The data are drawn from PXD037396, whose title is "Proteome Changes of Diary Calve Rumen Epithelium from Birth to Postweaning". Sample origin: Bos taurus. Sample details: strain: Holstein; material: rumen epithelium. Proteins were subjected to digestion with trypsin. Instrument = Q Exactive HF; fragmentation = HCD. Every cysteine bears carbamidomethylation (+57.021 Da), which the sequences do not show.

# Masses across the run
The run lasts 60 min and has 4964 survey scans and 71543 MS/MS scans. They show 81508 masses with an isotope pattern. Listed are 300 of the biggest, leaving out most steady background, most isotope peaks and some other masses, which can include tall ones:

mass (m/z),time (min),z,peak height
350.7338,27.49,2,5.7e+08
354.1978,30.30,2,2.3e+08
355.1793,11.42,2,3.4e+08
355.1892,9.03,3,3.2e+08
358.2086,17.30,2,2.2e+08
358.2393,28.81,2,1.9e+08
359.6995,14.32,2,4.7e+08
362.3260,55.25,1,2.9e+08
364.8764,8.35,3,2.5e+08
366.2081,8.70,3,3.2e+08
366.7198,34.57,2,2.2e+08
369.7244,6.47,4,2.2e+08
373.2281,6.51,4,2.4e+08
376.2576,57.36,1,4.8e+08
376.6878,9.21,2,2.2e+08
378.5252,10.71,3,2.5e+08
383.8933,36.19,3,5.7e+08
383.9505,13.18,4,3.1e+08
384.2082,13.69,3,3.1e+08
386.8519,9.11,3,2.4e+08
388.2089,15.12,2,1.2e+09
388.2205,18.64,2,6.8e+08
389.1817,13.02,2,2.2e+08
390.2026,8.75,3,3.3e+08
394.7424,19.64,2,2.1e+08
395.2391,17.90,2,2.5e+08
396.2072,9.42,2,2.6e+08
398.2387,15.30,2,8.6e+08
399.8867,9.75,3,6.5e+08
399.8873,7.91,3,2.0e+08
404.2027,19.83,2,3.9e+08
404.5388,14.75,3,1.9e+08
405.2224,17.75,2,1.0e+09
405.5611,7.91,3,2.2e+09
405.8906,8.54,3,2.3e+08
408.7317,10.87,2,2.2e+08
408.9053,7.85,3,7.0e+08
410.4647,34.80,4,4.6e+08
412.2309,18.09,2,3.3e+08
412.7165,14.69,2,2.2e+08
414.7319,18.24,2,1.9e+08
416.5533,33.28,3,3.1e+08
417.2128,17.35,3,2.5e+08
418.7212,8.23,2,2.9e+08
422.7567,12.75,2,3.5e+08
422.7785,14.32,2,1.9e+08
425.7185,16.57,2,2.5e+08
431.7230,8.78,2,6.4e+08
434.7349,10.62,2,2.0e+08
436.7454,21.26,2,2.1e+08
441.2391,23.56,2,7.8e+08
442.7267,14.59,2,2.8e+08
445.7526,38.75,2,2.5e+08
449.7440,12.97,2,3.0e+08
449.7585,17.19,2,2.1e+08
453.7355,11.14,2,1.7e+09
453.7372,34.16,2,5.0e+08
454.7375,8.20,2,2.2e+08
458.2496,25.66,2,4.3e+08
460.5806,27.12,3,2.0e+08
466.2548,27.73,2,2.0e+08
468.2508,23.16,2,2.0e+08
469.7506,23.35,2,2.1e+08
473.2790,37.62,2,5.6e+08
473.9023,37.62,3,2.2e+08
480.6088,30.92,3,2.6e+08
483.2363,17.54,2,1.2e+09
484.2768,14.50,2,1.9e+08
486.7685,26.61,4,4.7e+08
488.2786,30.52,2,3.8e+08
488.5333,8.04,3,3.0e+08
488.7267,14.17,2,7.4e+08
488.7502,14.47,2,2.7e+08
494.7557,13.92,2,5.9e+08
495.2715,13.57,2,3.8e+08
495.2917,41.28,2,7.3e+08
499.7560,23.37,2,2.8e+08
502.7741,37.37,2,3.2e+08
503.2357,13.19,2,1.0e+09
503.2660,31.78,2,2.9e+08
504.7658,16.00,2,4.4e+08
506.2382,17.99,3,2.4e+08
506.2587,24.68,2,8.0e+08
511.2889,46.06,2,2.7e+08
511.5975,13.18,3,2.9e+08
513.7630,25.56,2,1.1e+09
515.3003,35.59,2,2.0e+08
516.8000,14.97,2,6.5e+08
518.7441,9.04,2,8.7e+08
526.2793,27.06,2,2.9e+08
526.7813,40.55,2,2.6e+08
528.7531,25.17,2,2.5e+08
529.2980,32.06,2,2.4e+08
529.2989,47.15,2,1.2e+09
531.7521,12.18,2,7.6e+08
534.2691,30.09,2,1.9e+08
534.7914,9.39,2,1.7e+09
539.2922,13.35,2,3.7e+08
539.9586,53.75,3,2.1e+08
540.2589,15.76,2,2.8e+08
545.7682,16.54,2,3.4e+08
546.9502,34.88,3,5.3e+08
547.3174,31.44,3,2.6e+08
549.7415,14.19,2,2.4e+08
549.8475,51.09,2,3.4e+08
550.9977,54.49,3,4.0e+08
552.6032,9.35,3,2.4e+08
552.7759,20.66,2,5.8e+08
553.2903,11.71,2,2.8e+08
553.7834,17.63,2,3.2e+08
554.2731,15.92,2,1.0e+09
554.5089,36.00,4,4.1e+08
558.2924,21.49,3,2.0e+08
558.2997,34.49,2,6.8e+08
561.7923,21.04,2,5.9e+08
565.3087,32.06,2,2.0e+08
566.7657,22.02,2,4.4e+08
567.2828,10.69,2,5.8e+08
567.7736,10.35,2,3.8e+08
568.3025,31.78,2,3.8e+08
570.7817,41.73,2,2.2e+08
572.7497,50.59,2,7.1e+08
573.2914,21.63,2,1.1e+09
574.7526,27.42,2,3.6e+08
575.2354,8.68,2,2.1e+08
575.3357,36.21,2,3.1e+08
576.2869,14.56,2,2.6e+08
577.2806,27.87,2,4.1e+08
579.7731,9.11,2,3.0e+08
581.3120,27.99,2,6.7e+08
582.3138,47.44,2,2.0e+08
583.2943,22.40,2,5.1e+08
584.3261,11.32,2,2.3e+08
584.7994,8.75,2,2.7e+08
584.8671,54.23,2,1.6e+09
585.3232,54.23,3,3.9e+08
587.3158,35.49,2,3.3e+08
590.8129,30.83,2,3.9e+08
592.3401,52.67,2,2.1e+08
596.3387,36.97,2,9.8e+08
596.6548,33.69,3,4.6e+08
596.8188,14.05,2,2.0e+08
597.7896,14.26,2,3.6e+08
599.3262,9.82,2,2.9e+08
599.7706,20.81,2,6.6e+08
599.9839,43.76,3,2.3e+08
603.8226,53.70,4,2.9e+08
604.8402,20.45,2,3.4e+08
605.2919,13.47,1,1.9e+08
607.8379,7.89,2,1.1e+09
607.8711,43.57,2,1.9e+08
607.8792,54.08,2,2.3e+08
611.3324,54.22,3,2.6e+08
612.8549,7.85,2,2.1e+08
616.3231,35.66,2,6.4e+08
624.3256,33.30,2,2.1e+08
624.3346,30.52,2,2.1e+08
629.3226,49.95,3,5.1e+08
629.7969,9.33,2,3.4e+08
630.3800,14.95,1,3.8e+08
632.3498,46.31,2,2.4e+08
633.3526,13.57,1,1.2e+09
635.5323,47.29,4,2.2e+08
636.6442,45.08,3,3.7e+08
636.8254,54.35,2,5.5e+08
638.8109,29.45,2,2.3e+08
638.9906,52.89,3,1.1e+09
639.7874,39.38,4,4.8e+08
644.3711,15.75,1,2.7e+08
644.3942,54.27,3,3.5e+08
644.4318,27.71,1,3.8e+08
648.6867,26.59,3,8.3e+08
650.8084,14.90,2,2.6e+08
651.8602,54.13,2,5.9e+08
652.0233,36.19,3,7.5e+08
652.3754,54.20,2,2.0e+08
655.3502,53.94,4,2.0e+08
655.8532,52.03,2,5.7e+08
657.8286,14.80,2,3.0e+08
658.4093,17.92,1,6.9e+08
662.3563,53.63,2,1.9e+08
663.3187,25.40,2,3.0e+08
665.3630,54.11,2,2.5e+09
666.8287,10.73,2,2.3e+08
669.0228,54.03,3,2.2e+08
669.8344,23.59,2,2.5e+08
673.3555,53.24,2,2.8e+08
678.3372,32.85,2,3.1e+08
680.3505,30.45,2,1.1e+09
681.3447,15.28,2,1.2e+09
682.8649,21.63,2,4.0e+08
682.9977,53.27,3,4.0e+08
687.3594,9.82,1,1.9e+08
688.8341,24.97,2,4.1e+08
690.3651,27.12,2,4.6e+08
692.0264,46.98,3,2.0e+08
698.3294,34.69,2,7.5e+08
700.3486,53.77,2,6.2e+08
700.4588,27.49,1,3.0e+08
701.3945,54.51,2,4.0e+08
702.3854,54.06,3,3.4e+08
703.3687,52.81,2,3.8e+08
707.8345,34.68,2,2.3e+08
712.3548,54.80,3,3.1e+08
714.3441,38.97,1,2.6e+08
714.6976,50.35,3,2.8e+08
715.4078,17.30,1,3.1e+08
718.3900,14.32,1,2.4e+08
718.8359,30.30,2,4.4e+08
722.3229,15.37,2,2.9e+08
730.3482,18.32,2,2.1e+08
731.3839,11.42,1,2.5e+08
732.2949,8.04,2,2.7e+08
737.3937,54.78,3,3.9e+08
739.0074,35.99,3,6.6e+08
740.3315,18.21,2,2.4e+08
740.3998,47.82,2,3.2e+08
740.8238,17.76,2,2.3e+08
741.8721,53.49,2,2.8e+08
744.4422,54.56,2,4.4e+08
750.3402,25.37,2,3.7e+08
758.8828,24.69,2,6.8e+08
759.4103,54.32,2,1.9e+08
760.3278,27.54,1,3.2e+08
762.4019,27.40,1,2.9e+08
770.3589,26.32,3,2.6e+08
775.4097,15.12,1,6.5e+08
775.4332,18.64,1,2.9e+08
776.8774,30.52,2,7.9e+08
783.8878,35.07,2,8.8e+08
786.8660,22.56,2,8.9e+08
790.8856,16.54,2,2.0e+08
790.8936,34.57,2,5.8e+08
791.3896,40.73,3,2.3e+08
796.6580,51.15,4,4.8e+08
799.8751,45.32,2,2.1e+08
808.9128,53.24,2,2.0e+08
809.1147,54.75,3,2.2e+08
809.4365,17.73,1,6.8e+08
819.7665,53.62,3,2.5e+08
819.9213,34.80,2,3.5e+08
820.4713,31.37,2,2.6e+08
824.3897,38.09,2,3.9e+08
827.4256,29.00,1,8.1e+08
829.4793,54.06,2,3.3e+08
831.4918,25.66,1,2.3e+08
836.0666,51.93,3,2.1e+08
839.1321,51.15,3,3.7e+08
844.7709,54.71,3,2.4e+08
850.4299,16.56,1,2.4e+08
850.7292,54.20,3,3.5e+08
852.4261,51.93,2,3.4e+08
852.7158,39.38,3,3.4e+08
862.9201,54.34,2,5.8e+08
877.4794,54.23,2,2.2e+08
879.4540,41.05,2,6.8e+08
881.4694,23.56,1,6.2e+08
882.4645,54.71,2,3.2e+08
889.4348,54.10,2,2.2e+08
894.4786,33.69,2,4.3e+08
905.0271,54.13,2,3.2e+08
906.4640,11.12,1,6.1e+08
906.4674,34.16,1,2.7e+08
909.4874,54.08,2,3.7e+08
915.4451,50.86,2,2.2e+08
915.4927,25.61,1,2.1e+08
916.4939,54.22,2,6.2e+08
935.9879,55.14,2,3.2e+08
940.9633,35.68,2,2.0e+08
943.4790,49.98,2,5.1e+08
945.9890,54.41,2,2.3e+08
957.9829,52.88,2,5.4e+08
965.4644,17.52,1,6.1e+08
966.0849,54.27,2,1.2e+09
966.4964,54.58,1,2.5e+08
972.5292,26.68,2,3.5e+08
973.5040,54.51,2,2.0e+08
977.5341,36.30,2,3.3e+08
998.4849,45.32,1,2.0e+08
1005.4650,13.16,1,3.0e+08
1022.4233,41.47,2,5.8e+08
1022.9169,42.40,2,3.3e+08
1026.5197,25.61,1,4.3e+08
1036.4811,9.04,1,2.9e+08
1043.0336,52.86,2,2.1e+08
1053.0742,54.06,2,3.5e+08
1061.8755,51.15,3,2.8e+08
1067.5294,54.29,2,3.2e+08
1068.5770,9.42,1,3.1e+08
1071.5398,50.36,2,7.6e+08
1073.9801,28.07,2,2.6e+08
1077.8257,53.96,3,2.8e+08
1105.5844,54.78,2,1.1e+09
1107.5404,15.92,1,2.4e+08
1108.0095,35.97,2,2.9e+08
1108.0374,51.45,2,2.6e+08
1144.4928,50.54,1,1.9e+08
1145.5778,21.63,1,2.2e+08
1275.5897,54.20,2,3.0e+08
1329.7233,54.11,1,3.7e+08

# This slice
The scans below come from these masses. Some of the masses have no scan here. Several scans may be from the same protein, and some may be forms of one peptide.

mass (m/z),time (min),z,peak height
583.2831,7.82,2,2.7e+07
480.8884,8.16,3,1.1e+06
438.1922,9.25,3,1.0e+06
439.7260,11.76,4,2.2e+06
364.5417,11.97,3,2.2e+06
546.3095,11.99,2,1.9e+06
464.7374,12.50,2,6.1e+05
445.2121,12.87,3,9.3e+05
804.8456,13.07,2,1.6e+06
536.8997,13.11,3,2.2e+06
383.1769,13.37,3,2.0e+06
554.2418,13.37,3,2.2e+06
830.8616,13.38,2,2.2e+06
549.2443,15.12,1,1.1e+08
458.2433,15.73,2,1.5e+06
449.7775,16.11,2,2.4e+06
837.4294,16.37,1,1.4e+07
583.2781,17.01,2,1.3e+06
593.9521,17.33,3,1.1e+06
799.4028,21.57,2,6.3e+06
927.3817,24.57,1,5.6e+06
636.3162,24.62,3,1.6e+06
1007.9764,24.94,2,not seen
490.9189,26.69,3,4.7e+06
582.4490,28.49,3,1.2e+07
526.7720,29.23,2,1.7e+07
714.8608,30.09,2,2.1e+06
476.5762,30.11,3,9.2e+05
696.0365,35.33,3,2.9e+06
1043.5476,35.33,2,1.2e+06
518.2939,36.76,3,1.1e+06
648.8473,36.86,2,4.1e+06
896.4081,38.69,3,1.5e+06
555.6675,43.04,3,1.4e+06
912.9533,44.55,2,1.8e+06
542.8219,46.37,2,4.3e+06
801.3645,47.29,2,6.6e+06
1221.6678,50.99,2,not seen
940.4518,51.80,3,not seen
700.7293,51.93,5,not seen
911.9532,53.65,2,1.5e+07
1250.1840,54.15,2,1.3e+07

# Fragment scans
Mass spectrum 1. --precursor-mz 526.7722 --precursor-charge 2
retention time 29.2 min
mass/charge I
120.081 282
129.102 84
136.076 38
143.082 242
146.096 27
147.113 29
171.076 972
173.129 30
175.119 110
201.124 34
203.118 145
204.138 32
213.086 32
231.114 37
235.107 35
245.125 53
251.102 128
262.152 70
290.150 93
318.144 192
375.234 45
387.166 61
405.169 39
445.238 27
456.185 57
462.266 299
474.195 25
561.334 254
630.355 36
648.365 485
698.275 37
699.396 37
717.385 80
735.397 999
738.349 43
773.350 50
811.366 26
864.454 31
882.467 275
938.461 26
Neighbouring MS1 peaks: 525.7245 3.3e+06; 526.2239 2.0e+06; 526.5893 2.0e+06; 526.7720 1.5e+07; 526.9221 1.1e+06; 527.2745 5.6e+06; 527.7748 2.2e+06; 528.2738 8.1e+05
Peak identities:
mz,ion
147.113,y1
698.275,y5
811.366,y6
129.102,y1-H2O
120.081,F immonium
Candidate: KLLCEDFK (leaning)
From: Gamma-glutamylcyclotransferase (GGCT, A0AAA9TPB7), if the peptide is right

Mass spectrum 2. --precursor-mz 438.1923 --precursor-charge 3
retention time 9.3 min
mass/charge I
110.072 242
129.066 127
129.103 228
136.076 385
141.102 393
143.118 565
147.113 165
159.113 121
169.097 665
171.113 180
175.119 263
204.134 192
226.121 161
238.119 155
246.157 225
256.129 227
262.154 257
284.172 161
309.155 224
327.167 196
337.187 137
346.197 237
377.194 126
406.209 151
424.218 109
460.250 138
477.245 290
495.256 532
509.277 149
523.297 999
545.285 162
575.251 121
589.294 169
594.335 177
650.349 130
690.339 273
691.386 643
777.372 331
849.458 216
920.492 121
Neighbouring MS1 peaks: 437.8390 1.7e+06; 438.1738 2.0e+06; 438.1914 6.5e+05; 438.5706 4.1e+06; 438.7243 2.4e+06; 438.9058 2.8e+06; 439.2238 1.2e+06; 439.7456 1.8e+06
Peak identities:
mz,ion
175.119,y1
262.154,y2
650.349,y6
575.251,y10++
110.072,H immonium
136.076,Y immonium
Candidate: YSCDHSTSLSR (fairly confident)
From: Microtubule actin crosslinking factor 1 (MACF1, A0AAA9S484)

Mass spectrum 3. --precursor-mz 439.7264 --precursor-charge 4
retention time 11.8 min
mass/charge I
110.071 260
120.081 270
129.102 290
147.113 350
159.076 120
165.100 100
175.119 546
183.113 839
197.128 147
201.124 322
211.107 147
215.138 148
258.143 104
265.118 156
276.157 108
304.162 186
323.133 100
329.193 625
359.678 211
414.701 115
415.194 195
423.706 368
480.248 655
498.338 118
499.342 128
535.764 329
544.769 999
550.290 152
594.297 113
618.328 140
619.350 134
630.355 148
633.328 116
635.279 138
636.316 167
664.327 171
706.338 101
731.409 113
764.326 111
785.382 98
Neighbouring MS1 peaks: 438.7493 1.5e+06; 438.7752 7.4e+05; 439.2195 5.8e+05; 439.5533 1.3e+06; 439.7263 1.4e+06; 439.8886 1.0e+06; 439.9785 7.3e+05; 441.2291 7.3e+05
Peak identities:
mz,ion
175.119,y1
329.193,y3
165.100,y3++
201.124,b2
183.113,b2-H2O
Candidate: ISKDDPSEKDALQPGR (tentative)
From: Fructose-1,6-bisphosphatase 1 (FBP1, Q3SZB7), if the peptide is right

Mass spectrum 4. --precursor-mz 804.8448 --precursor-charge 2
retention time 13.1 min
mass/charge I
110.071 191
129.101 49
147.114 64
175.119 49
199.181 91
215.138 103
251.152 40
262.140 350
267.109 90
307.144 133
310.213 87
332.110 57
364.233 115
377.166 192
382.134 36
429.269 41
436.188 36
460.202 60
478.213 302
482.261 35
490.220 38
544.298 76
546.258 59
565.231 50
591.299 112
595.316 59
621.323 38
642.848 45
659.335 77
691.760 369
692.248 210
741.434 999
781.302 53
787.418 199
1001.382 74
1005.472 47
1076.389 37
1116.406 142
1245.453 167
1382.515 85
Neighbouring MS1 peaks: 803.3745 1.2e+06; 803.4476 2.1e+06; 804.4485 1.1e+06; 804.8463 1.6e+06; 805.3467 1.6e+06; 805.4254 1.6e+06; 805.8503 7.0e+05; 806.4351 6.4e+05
Peak identities:
mz,ion
147.114,y1
307.144,y2
436.188,y3
565.231,y4
781.302,y6
1001.382,y8
1116.406,y9
1245.453,y10
1382.515,y11
691.760,y11++
364.233,b3
129.101,y1-H2O
199.181,a2
382.134,int(HED)
110.071,H immonium
Candidate: IIHEDGYSEEECK (confident)
From: Guanine nucleotide binding protein (G protein), alpha inhibiting activity polypeptide 3 (GNAI3, Q3ZCA7)

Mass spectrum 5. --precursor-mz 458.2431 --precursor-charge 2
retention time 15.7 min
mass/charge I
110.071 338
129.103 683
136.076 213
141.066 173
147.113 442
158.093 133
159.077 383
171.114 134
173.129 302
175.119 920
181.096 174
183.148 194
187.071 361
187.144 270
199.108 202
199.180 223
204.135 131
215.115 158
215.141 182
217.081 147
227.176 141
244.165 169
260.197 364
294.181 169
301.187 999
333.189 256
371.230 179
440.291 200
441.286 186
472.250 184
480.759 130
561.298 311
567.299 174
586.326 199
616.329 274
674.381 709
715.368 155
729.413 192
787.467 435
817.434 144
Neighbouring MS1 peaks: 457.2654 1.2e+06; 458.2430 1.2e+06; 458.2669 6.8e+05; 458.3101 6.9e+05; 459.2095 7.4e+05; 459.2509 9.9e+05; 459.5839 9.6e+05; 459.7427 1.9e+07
Peak identities:
mz,ion
147.113,y1
244.165,y2
301.187,y3
616.329,y6
729.413,y7
187.071,b2
129.103,y1-H2O
159.077,a2
Candidate: ADIDISGPK (leaning)
From: AHNAK nucleoprotein (AHNAK, A0A3Q1NE82), if the peptide is right

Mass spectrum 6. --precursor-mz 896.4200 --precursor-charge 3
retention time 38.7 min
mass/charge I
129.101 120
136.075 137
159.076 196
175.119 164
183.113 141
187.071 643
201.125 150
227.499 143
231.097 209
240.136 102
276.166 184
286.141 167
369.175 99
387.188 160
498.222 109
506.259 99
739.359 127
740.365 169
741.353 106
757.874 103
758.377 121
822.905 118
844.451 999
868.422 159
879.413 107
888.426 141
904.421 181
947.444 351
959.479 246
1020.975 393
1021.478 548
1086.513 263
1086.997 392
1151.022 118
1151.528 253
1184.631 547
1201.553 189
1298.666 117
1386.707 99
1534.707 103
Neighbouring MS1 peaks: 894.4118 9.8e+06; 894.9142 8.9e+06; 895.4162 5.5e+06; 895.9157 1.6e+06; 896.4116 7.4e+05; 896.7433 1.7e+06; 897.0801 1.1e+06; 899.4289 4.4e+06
Peak identities:
mz,ion
175.119,y1
276.166,y2
506.259,y4
844.451,y8
959.479,y9
1184.631,y11
1298.666,y12
757.874,y14++
947.444,y17++
1020.975,y18++
1086.513,y19++
1151.022,y20++
1201.553,y21++
187.071,b2
286.141,b3
387.188,b4
369.175,b4-H2O
498.222,b5-H2O
159.076,a2
183.113,int(VT-H2O)
201.125,int(VT)
231.097,int(TE)
240.136,int(PAA)
136.075,Y immonium
758.377,y14++ M+1
1021.478,y18++ M+1
1151.528,y20++ M+1
Candidate: GEVTEMFSYEESNPKDPAAVTETR (fairly confident)
From: Histocompatibility minor 13 (HM13, A0AAA9RYE6)

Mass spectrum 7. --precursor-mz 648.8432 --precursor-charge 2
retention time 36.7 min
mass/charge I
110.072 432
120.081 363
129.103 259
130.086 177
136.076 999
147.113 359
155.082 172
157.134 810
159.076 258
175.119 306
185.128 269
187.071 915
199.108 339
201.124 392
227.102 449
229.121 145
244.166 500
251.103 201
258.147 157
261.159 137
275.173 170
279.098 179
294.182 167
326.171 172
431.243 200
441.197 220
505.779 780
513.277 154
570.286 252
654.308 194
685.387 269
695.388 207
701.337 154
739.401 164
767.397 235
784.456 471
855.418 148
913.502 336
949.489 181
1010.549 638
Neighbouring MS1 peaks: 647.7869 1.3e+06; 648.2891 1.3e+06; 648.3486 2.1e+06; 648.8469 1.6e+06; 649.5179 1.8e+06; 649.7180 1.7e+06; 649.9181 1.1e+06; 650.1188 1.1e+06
Peak identities:
mz,ion
147.113,y1
244.166,y2
685.387,y6
784.456,y7
913.502,y8
1010.549,y9
505.779,y9++
187.071,b2
129.103,y1-H2O
130.086,y1-NH3
159.076,a2
258.147,a3
326.171,int(EVP)
441.197,int(PEVD)
654.308,int(PEVDVN)
Candidate: GEVPEVDVNLPK as its M+1 isotope (fairly confident); or ALYNQYIHFK (doubtful)
Another sequence also explains some of the peaks.
From: AHNAK nucleoprotein (AHNAK, A0A3Q1NE82)

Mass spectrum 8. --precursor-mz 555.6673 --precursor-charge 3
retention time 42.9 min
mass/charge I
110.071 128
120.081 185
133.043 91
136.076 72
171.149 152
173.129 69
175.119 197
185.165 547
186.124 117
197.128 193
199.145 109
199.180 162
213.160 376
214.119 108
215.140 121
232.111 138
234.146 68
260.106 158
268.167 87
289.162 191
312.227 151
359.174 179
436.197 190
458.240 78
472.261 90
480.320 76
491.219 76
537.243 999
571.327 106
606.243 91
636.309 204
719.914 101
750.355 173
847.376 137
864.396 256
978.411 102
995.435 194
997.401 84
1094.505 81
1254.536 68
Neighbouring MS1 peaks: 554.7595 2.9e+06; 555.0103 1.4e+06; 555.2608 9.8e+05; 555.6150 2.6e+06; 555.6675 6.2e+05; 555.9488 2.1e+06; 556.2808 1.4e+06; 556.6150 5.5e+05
Peak identities:
mz,ion
234.146,y2
719.914,y13++
215.140,y4-NH3++
199.180,a2
133.043,C(cam) immonium
Candidate: LLGALCLQRPPLVSK (tentative)
From: Large ribosomal subunit protein mL46 (MRPL46, Q3SZ22), if the peptide is right

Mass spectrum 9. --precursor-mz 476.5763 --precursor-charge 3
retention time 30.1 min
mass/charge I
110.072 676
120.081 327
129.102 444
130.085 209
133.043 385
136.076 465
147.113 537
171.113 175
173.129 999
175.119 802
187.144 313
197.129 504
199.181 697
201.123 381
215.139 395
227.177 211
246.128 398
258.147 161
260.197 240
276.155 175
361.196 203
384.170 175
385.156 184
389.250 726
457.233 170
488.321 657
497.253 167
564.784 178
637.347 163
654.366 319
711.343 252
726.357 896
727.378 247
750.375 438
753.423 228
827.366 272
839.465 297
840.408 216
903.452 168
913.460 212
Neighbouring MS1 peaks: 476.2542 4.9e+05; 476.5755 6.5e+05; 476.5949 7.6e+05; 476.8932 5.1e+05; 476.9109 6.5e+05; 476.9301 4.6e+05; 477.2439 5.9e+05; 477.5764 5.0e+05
Peak identities:
mz,ion
147.113,y1
260.197,y2
654.366,y5
753.423,y6
913.460,y7
457.233,y7++
129.102,y1-H2O
130.085,y1-NH3
384.170,b3-H2O
385.156,b3-NH3
497.253,b4-H2O
110.072,H immonium
133.043,C(cam) immonium
Candidate: QLCLCVEQHLK (confident)
From: Microtubule actin crosslinking factor 1 (MACF1, A0AAA9S484)

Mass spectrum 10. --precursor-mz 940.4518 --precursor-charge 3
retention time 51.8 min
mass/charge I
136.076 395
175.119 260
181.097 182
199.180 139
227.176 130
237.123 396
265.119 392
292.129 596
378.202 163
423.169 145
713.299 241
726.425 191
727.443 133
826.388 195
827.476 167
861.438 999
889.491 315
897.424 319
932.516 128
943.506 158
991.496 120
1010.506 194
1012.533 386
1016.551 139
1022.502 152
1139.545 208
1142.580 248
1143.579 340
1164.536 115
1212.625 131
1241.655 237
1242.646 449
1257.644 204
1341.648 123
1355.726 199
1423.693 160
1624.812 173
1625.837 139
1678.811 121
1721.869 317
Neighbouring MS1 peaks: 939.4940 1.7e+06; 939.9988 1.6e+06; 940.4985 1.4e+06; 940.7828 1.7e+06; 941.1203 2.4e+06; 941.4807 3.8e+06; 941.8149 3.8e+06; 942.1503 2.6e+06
Peak identities:
mz,ion
175.119,y1
1012.533,y8
1212.625,y10
1341.648,y11
1624.812,y14
1721.869,y15
861.438,y15++
292.129,b2
423.169,b3
1423.693,y12-NH3
136.076,Y immonium
Candidate: YQMLNGEVYPPSVEEAPVLMHYPR (fairly confident)
From: Prostaglandin G/H synthase 1 (PTGS1, O62664)
Probable second peptide in the scan: AFTGFIVEADTPGVQIGR, charge 2, m/z 939.49; its peaks: y7 726.425, y8 827.476, y11 1142.580, y12 1241.655

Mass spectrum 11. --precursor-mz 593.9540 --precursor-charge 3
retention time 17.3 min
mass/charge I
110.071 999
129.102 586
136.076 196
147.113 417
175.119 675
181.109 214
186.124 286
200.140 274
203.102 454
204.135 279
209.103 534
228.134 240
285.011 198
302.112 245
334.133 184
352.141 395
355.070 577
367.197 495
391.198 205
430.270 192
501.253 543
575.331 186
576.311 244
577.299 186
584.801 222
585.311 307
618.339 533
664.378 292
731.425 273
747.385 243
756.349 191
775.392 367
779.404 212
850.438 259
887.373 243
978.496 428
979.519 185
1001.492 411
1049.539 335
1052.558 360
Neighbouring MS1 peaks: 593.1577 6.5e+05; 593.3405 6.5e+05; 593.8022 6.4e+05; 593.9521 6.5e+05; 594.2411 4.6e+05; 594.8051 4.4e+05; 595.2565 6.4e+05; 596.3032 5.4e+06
Peak identities:
mz,ion
175.119,y1
618.339,y5
731.425,y6
1052.558,y9
775.392,y14++
203.102,a2
110.071,H immonium
Candidate: TESEGHSPSHLAVLCR (fairly confident)
From: Peroxisomal carnitine O-octanoyltransferase (CROT, O19094)

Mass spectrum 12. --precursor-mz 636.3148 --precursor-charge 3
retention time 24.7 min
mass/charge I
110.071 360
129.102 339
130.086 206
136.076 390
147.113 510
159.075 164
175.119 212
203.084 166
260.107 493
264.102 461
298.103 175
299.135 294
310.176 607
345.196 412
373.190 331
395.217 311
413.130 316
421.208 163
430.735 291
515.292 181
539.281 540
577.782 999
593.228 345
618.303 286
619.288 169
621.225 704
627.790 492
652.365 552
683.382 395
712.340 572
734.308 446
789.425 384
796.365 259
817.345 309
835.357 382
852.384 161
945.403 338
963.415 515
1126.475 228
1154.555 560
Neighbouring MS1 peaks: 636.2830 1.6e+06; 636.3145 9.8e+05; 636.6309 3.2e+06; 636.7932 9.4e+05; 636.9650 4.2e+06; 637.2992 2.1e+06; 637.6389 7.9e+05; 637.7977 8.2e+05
Peak identities:
mz,ion
147.113,y1
515.292,y4
683.382,y6
796.365,b7
129.102,y1-H2O
130.086,y1-NH3
110.071,H immonium
Candidate: VAHDLMEIEGEPAPDRK (fairly confident)
From: Microtubule actin crosslinking factor 1 (MACF1, A0AAA9S484)

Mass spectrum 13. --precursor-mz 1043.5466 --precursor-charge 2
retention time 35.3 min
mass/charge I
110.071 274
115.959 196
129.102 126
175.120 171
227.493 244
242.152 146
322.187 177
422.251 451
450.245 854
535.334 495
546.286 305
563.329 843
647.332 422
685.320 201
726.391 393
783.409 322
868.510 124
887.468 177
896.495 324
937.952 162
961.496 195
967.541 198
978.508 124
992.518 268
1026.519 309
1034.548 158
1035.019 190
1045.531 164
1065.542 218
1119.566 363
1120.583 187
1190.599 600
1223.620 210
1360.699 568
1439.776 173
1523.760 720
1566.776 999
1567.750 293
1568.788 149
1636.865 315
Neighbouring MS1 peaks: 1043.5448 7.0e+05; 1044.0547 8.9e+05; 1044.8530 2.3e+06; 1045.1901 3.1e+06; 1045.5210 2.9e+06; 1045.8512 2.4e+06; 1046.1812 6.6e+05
Peak identities:
mz,ion
546.286,y5
647.332,y6
961.496,y9
1119.566,y11
1190.599,y12
1360.699,y14
1523.760,y15
1636.865,y16
887.468,y17++
242.152,b3
450.245,b5
563.329,b6
726.391,b7
783.409,b8
896.495,b9
967.541,b10
1439.776,b15
129.102,y1-H2O
1045.531,y10-NH3
422.251,a5
535.334,a6
1034.548,parent-H2O++
1035.019,parent-NH3++
322.187,int(IAH)
110.071,H immonium
Candidate: AGIAHLYGIAGTTNVTGDQVK (confident)
From: Fructose-1,6-bisphosphatase 1 (FBP1, Q3SZB7)

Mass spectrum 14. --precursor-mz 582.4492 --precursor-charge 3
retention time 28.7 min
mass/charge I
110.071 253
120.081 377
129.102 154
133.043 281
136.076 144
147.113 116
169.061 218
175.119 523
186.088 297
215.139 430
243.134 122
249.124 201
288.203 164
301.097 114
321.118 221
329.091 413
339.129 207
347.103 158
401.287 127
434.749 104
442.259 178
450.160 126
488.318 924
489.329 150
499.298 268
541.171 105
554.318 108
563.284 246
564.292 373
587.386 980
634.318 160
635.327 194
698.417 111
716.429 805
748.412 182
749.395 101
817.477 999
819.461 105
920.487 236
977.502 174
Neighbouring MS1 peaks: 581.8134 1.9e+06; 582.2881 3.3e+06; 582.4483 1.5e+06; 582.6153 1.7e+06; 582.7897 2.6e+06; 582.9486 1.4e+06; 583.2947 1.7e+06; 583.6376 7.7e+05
Peak identities: no assignments
Candidate: unassigned
Part of the spectrum fits: EGCTEVSLLR, charge 2, m/z 582.29; its peaks: y1 175.119, y2 288.203, b3 347.103, y3 401.287, y4 488.318, y5 587.386, y6 716.429, y7 817.477, y8 977.502

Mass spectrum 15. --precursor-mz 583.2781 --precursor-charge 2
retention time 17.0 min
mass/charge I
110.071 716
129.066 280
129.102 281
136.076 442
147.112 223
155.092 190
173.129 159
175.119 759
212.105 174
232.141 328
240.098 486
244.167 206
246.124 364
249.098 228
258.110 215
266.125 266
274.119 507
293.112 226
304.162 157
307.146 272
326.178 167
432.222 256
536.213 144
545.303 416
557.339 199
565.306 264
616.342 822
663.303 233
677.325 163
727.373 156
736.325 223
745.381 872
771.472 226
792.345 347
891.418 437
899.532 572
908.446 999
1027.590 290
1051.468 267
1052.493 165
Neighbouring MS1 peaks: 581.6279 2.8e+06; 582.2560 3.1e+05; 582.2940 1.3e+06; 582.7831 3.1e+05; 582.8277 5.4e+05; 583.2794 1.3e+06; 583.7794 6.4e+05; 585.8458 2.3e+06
Peak identities:
mz,ion
175.119,y1
304.162,y2
432.222,y3
545.303,y4
616.342,y5
745.381,y6
908.446,y7
258.110,b2
727.373,y6-H2O
891.418,y7-NH3
240.098,b2-H2O
293.112,int(YE)
136.076,Y immonium
Candidate: EQYEALQER (confident)
From: Microtubule actin crosslinking factor 1 (MACF1, A0AAA9S484)
Probable second peptide in the scan: HQQTITIPAR, charge 2, m/z 582.83; its peaks: b2 266.125, y5 557.339, y7 771.472, y8 899.532, y9 1027.590

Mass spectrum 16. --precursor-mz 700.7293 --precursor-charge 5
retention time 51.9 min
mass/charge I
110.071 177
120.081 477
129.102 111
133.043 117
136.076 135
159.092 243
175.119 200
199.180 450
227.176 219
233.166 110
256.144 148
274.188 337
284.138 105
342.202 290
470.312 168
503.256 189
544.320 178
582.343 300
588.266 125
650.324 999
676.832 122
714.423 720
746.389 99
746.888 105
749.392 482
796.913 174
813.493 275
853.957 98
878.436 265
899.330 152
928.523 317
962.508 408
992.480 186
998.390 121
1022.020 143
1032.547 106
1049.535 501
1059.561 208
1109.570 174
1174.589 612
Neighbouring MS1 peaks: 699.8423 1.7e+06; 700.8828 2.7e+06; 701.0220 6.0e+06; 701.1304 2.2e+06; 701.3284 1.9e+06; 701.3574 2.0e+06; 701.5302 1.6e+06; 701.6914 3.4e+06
Peak identities:
mz,ion
175.119,y1
274.188,y2
470.312,y4
1049.535,y9
746.389,y13++
796.913,y14++
1022.020,y18++
110.071,H immonium
120.081,F immonium
133.043,C(cam) immonium
136.076,Y immonium
159.092,W immonium
746.888,y13++ M+1
Candidate: (-17.03)-QENM(+15.99)HFEVCPWSSYLTGAWKPDTEHPVVR (leaning); or (-17.03)-QENMHFEVCPW(+15.99)SSYLTGAWKPDTEHPVVR (doubtful)
The doubt is over which residue is modified.
From: Adenosine deaminase (ADA, P56658)

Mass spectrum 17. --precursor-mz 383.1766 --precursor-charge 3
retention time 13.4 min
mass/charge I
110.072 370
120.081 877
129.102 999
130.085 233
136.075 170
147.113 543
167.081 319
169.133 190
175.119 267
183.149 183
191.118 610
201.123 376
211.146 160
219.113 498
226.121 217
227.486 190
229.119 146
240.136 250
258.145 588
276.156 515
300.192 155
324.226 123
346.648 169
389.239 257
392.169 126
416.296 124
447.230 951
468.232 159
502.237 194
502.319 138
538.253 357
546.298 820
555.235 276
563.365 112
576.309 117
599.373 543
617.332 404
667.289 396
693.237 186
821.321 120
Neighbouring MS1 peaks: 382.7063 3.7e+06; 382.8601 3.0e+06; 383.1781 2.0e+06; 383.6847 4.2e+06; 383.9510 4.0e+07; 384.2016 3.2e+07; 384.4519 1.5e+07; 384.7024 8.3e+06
Peak identities:
mz,ion
175.119,y1
392.169,y3
555.235,y4
346.648,y5++
110.072,H immonium
136.075,Y immonium
Candidate: QMPVHYGCR (fairly confident)
From: 2-oxoisovalerate dehydrogenase subunit alpha, mitochondrial (BCKDHA, P11178)

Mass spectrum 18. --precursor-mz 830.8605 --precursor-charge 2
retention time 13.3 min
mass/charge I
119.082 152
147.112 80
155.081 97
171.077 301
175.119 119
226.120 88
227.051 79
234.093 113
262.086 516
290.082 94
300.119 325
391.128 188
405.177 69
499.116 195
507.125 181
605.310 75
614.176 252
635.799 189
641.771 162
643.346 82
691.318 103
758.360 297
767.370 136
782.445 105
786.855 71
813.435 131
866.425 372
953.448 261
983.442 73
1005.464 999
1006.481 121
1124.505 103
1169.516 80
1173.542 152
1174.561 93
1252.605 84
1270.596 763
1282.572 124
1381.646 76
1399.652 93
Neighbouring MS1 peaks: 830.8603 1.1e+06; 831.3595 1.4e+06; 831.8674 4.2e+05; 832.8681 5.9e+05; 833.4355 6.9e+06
Peak identities:
mz,ion
147.112,y1
866.425,y7
953.448,y8
1173.542,y10
1270.596,y11
635.799,y11++
1399.652,y12
262.086,b2
391.128,b3
691.318,y12-H2O++
234.093,a2
405.177,int(PGYS)
Candidate: TCEPGYSPSYKEDK (fairly confident)
From: Cathepsin B (CTSB, P07688)

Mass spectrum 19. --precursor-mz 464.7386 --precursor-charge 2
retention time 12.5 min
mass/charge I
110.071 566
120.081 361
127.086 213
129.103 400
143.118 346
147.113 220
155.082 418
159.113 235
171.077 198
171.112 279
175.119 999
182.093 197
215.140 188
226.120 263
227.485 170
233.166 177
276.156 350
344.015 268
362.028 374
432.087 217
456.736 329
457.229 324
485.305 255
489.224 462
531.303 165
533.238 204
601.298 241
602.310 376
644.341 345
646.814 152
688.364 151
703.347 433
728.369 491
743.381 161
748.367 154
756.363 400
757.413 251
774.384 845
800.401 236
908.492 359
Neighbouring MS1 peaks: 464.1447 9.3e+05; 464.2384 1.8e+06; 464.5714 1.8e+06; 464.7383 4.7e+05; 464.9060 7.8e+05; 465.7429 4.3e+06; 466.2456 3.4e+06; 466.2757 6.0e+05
Peak identities:
mz,ion
175.119,y1
489.224,y4
602.310,y5
703.347,y6
774.384,y7
155.082,b2
226.120,b3
127.086,a2
Candidate: GPATIGCPR (confident)
From: Podocan (PODN, E1BHH6)

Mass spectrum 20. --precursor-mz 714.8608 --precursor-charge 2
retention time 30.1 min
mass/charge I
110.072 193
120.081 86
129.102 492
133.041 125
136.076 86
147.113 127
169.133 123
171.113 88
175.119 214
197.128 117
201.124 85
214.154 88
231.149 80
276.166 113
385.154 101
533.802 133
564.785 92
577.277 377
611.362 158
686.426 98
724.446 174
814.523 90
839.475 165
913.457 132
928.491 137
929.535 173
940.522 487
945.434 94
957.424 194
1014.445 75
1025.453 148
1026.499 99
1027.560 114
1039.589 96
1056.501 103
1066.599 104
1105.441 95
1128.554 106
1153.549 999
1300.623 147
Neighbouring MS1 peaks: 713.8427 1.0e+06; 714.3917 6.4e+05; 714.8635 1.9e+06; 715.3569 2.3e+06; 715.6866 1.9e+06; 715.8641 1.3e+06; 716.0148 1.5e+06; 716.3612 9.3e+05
Peak identities:
mz,ion
147.113,y1
913.457,y7
129.102,y1-H2O
385.154,b3-NH3
1014.445,b8-NH3
214.154,a2
110.072,H immonium
133.041,C(cam) immonium
Candidate: QLCLCVEQHLK as its M+1 isotope (tentative)
From: Microtubule actin crosslinking factor 1 (MACF1, A0AAA9S484), if the peptide is right

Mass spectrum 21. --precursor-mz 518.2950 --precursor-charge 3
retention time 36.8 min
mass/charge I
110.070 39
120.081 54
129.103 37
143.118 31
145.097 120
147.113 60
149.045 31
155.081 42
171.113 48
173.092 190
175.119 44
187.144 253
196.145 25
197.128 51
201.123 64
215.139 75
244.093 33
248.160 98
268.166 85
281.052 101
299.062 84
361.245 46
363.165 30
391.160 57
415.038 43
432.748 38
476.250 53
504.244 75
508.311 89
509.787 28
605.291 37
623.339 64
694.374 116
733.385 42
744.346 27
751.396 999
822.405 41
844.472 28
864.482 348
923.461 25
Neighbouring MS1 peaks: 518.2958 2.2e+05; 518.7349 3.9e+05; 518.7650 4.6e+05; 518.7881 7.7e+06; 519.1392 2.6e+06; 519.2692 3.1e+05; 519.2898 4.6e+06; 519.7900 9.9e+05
Peak identities:
mz,ion
175.119,y1
844.472,y8
215.139,b2
476.250,b8++
197.128,b2-H2O
187.144,a2
110.070,H immonium
Candidate: TLMILHNQITGVGR (leaning); or LFNEKGKEVFTLK (doubtful)
Another sequence also explains some of the peaks.
From: Podocan (PODN, E1BHH6), if the peptide is right

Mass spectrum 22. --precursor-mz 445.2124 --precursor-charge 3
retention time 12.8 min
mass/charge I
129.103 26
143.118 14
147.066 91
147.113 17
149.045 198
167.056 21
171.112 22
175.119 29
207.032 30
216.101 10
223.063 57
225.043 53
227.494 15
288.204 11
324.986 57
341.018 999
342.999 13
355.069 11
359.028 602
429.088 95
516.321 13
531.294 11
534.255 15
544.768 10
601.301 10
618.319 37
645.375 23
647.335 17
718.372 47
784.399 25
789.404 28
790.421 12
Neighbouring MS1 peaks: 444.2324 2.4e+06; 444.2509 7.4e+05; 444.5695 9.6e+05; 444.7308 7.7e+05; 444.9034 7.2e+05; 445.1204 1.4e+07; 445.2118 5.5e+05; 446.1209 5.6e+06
Peak identities:
mz,ion
147.113,y1
544.768,y9++
129.103,y1-H2O
Candidate: SSAPGEYHQVMK (tentative)
From: Microtubule actin crosslinking factor 1 (MACF1, A0AAA9S484), if the peptide is right

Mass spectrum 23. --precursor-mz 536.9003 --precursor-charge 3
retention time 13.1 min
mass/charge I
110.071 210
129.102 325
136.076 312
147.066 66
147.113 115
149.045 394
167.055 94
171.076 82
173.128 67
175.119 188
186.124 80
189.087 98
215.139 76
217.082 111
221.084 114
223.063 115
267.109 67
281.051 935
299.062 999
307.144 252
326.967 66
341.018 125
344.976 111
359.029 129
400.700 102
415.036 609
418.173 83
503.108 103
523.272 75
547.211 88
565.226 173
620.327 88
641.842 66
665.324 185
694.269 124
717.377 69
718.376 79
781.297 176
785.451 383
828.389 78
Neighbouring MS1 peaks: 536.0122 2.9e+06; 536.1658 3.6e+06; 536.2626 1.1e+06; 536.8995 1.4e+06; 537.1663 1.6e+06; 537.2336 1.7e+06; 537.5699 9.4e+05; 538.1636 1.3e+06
The same neutral mass as scan 4, at another charge and at about the same time. The peaks in common include scan 4's y1, y2, y4 and y6.
Peak identities:
mz,ion
147.113,y1
307.144,y2
565.226,y4
694.269,y5
781.297,y6
665.324,b6
828.389,b7
129.102,y1-H2O
418.173,y3-H2O
547.211,y4-H2O
110.071,H immonium
136.076,Y immonium
Candidate: IIHEDGYSEEECK (confident)
From: Guanine nucleotide binding protein (G protein), alpha inhibiting activity polypeptide 3 (GNAI3, Q3ZCA7)

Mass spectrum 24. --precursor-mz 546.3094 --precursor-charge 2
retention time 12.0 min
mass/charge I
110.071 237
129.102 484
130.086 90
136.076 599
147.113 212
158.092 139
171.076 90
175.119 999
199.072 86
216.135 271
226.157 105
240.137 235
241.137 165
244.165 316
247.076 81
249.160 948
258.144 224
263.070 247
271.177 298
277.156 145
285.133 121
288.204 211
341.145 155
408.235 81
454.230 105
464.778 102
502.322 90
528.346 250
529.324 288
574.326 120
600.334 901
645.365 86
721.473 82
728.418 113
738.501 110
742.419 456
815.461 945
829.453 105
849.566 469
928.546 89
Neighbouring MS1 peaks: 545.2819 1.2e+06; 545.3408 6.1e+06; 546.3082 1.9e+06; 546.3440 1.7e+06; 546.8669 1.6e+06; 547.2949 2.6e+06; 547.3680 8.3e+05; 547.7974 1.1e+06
Peak identities:
mz,ion
147.113,y1
600.334,y5
815.461,y7
408.235,y7++
928.546,y8
464.778,y8++
277.156,b2
129.102,y1-H2O
130.086,y1-NH3
249.160,a2
341.145,int(PEN)
454.230,int(PENL)
136.076,Y immonium
Candidate: YISKPENLK (confident)
From: Calcium-binding protein 39 (CAB39, Q29RI6)

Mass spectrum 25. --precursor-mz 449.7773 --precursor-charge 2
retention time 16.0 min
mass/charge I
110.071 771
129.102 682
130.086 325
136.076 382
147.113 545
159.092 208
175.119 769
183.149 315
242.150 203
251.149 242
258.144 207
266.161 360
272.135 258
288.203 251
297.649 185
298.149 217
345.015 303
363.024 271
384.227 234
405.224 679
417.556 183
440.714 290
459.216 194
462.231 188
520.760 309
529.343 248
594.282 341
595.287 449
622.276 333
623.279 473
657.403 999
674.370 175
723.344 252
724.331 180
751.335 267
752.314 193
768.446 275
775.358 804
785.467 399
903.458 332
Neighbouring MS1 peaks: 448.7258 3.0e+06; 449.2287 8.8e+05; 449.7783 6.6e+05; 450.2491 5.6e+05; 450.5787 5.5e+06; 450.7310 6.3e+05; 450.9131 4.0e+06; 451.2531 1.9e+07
Peak identities:
mz,ion
175.119,y1
288.203,y2
529.343,y4
657.403,y5
785.467,y6
242.150,b2
768.446,y6-NH3
Candidate: IQQQIIR (fairly confident)
From: Microtubule actin crosslinking factor 1 (MACF1, A0AAA9S484)

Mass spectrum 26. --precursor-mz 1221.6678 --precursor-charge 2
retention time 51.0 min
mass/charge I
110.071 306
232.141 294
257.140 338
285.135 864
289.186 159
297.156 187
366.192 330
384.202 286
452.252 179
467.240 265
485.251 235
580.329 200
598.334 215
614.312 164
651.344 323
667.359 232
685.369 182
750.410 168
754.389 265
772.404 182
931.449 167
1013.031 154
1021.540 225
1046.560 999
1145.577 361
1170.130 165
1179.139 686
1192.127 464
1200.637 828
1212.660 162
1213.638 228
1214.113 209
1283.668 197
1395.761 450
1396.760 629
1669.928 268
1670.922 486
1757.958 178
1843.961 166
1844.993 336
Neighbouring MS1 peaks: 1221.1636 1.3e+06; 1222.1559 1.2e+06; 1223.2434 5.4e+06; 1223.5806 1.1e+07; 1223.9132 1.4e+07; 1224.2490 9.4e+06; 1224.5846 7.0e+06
Peak identities:
mz,ion
289.186,y3
452.252,y4
651.344,y7
750.410,y8
1046.560,y11
580.329,y12++
1670.922,y17
1757.958,y18
1844.993,y19
285.135,b2
384.202,b3
485.251,b4
598.334,b5
685.369,b6
772.404,b7
1283.668,b12
1396.760,b13
1021.540,y21-NH3++
366.192,b3-H2O
467.240,b4-H2O
667.359,b6-H2O
754.389,b7-H2O
257.140,a2
1212.660,parent-H2O++
297.156,int(PQA)
110.071,H immonium
Candidate: HFVTISSPLATQ(+0.98)IPQAVGAAYAAK (leaning); or HFVTISSPLATQIPQAVGAAYAAK as its M+1 isotope (doubtful)
A deamidated peptide is hard to tell from a heavier isotope of the unmodified one.
From: 2-oxoisovalerate dehydrogenase subunit alpha, mitochondrial (BCKDHA, P11178)

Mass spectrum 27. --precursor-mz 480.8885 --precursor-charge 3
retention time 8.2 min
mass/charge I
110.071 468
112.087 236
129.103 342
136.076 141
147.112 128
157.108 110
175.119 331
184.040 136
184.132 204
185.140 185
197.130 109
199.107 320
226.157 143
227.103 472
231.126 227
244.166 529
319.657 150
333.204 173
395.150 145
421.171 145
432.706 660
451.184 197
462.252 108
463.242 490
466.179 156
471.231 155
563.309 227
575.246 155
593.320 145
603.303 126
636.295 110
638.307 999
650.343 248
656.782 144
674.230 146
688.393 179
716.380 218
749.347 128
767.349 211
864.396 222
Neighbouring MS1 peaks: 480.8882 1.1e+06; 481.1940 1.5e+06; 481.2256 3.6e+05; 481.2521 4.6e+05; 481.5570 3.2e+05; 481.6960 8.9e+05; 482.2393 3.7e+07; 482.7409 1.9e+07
Compared with scan 2, the neutral mass is about 128.09 Da heavier. Shared peaks include scan 2's y1, y6 and y10++.
Peak identities:
mz,ion
175.119,y1
563.309,y5
650.343,y6
575.246,y10++
656.782,y11++
157.108,y1-H2O
110.071,H immonium
112.087,R-NH3 immonium
136.076,Y immonium
Candidate: KYSCDHSTSLSR (fairly confident)
From: Microtubule actin crosslinking factor 1 (MACF1, A0AAA9S484)

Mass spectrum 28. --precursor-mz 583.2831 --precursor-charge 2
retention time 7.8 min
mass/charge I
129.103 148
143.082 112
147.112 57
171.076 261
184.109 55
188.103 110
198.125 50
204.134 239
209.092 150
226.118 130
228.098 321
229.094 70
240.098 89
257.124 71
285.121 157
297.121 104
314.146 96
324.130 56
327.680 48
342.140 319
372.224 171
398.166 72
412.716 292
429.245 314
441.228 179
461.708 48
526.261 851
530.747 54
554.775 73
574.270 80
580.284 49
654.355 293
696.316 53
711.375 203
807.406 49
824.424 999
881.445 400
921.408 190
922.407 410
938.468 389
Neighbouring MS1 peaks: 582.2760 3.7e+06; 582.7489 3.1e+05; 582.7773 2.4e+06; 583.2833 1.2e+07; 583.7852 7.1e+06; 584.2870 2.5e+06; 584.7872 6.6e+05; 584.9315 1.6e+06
Peak identities: no assignments
Candidate: no reliable match

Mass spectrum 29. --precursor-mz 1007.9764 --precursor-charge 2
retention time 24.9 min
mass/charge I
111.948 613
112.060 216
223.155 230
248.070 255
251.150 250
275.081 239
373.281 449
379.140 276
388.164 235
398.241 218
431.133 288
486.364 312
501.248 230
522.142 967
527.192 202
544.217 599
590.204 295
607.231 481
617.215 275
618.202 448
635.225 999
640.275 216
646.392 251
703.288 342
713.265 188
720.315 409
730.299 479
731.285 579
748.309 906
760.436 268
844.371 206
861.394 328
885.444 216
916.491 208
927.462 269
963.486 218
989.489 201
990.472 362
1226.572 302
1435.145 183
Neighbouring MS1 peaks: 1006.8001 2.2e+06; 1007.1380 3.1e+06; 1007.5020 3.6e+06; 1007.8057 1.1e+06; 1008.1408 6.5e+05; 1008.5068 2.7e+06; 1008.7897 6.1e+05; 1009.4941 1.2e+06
Peak identities:
mz,ion
885.444,y7
251.150,b2
1226.572,b10
861.394,b14-NH3++
223.155,a2
Candidate: HLQTYGEHYPLDHFEK as its M+1 isotope (doubtful); or CGTRTLGREEPELDPER (doubtful)
Another sequence also explains some of the peaks.
From: 2-oxoisovalerate dehydrogenase subunit alpha, mitochondrial (BCKDHA, P11178), if the peptide is right

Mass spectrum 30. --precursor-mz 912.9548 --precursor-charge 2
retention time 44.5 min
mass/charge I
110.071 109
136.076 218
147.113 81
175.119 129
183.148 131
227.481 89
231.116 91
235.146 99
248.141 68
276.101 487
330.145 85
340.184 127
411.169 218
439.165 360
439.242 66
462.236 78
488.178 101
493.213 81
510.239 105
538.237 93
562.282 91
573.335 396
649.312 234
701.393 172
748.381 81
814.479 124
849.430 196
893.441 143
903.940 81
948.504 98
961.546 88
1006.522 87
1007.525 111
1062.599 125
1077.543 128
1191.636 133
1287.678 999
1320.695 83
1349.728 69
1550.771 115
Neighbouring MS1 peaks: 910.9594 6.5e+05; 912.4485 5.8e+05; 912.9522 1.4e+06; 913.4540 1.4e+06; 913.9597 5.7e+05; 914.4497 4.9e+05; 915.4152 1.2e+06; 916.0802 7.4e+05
Peak identities:
mz,ion
147.113,y1
562.282,y5
649.312,y6
849.430,y8
948.504,y9
1287.678,y12
276.101,b3
439.165,b4
538.237,b5
748.381,b7
1077.543,b10
411.169,a4
510.239,a5
903.940,parent-H2O++
136.076,Y immonium
Candidate: SGMYVPIEVTVSTQEGK (confident)
From: Gamma-glutamylcyclotransferase (GGCT, A0AAA9TPB7)

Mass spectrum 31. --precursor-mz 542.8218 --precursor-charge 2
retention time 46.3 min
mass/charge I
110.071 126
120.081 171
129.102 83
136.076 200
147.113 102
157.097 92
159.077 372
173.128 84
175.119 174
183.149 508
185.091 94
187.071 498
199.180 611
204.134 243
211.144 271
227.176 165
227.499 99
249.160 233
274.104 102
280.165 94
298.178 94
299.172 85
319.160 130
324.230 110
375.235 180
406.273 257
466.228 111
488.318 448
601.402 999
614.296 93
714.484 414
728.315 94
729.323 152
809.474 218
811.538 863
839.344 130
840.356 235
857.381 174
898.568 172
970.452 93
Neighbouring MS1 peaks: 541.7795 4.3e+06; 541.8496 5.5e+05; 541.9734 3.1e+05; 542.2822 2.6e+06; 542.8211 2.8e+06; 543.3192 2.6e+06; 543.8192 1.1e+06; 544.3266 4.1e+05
Peak identities:
mz,ion
147.113,y1
601.402,y5
714.484,y6
185.091,b2
129.102,y1-H2O
466.228,b5-H2O
157.097,a2
Candidate: SPADIVKNLK (fairly confident)
From: Calcium-binding protein 39 (CAB39, Q29RI6)

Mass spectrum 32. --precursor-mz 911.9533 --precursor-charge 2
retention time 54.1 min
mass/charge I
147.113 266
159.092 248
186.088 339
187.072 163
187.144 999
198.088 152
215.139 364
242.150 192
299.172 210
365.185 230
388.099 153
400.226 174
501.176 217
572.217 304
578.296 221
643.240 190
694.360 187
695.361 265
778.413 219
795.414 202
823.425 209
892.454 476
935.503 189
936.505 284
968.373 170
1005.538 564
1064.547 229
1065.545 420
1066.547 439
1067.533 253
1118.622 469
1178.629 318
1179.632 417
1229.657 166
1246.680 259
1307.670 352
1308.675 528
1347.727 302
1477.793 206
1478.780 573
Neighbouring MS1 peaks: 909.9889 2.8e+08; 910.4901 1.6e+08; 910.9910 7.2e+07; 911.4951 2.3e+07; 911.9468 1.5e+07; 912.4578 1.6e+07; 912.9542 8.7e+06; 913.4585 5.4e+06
Peak identities:
mz,ion
147.113,y1
578.296,y5
778.413,y7
892.454,y8
1005.538,y9
1118.622,y10
1246.680,y11
1347.727,y12
1478.780,y13
1229.657,y11-NH3
198.088,b3-H2O
Candidate: GTGEMTQLLNSLCTAVK (confident)
From: Fructose-1,6-bisphosphatase 1 (FBP1, Q3SZB7)

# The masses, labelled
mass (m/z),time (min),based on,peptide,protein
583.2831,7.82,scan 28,unknown,-
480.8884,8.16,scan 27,KYSCDHSTSLSR,MACF1
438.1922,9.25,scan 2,YSCDHSTSLSR,MACF1
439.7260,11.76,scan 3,ISKDDPSEKDALQPGR (uncertain),"FBP1, if the peptide is right"
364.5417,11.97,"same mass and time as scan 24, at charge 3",YISKPENLK,CAB39
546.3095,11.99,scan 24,YISKPENLK,CAB39
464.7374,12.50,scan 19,GPATIGCPR,PODN
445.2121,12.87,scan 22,SSAPGEYHQVMK (uncertain),"MACF1, if the peptide is right"
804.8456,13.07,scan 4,IIHEDGYSEEECK,GNAI3
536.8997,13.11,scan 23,IIHEDGYSEEECK,GNAI3
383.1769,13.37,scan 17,QMPVHYGCR,BCKDHA
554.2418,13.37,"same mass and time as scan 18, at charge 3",TCEPGYSPSYKEDK,CTSB
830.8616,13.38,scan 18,TCEPGYSPSYKEDK,CTSB
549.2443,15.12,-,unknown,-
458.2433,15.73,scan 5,ADIDISGPK (uncertain),"AHNAK, if the peptide is right"
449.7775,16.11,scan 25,IQQQIIR,MACF1
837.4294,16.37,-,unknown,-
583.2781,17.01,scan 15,EQYEALQER,MACF1
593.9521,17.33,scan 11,TESEGHSPSHLAVLCR,CROT
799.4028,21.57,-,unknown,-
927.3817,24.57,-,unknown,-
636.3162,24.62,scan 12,VAHDLMEIEGEPAPDRK,MACF1
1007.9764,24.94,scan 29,HLQTYGEHYPLDHFEK as its M+1 isotope (only a guess),"BCKDHA, if the peptide is right"
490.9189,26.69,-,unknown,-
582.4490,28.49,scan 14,unknown,-
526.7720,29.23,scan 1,KLLCEDFK (uncertain),"GGCT, if the peptide is right"
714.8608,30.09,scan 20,QLCLCVEQHLK as its M+1 isotope (uncertain),"MACF1, if the peptide is right"
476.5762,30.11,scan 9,QLCLCVEQHLK,MACF1
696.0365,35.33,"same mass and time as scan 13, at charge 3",AGIAHLYGIAGTTNVTGDQVK,FBP1
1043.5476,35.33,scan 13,AGIAHLYGIAGTTNVTGDQVK,FBP1
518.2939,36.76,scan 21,TLMILHNQITGVGR (uncertain),"PODN, if the peptide is right"
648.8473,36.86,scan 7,GEVPEVDVNLPK as its M+1 isotope,AHNAK
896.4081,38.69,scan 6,GEVTEMFSYEESNPKDPAAVTETR,HM13
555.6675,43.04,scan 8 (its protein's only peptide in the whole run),LLGALCLQRPPLVSK (uncertain),"MRPL46, if the peptide is right (rests on one peptide)"
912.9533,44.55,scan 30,SGMYVPIEVTVSTQEGK,GGCT
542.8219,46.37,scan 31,SPADIVKNLK,CAB39
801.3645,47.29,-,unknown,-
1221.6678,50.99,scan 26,HFVTISSPLATQ(+0.98)IPQAVGAAYAAK (uncertain),BCKDHA
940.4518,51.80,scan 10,YQMLNGEVYPPSVEEAPVLMHYPR,PTGS1
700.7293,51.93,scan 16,(-17.03)-QENM(+15.99)HFEVCPWSSYLTGAWKPDTEHPVVR (site uncertain),ADA
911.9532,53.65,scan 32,GTGEMTQLLNSLCTAVK,FBP1
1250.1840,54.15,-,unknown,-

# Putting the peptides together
- Scans 2, 9, 12, 15, 25 and 27: 6 peptides of Microtubule actin crosslinking factor 1 (MACF1, A0AAA9S484). These scans cover residues 731-741, 770-781, 3639-3647, 3987-4003 and 5412-5418 of its 7426 residues. Scans 20 and 22 may belong here too.
- Scans 13 and 32: 2 peptides of Fructose-1,6-bisphosphatase 1 (FBP1, Q3SZB7). These scans cover residues 27-43 and 52-72 of its 338 residues. Scan 3 may belong here too.
- Scans 17 and 26: 2 peptides of 2-oxoisovalerate dehydrogenase subunit alpha, mitochondrial (BCKDHA, P11178). These scans cover residues 200-208 and 211-234 of its 455 residues. Scan 29 may belong here too.
- Scans 24 and 31: 2 peptides of Calcium-binding protein 39 (CAB39, Q29RI6). These scans cover residues 11-20 and 249-257 of its 341 residues.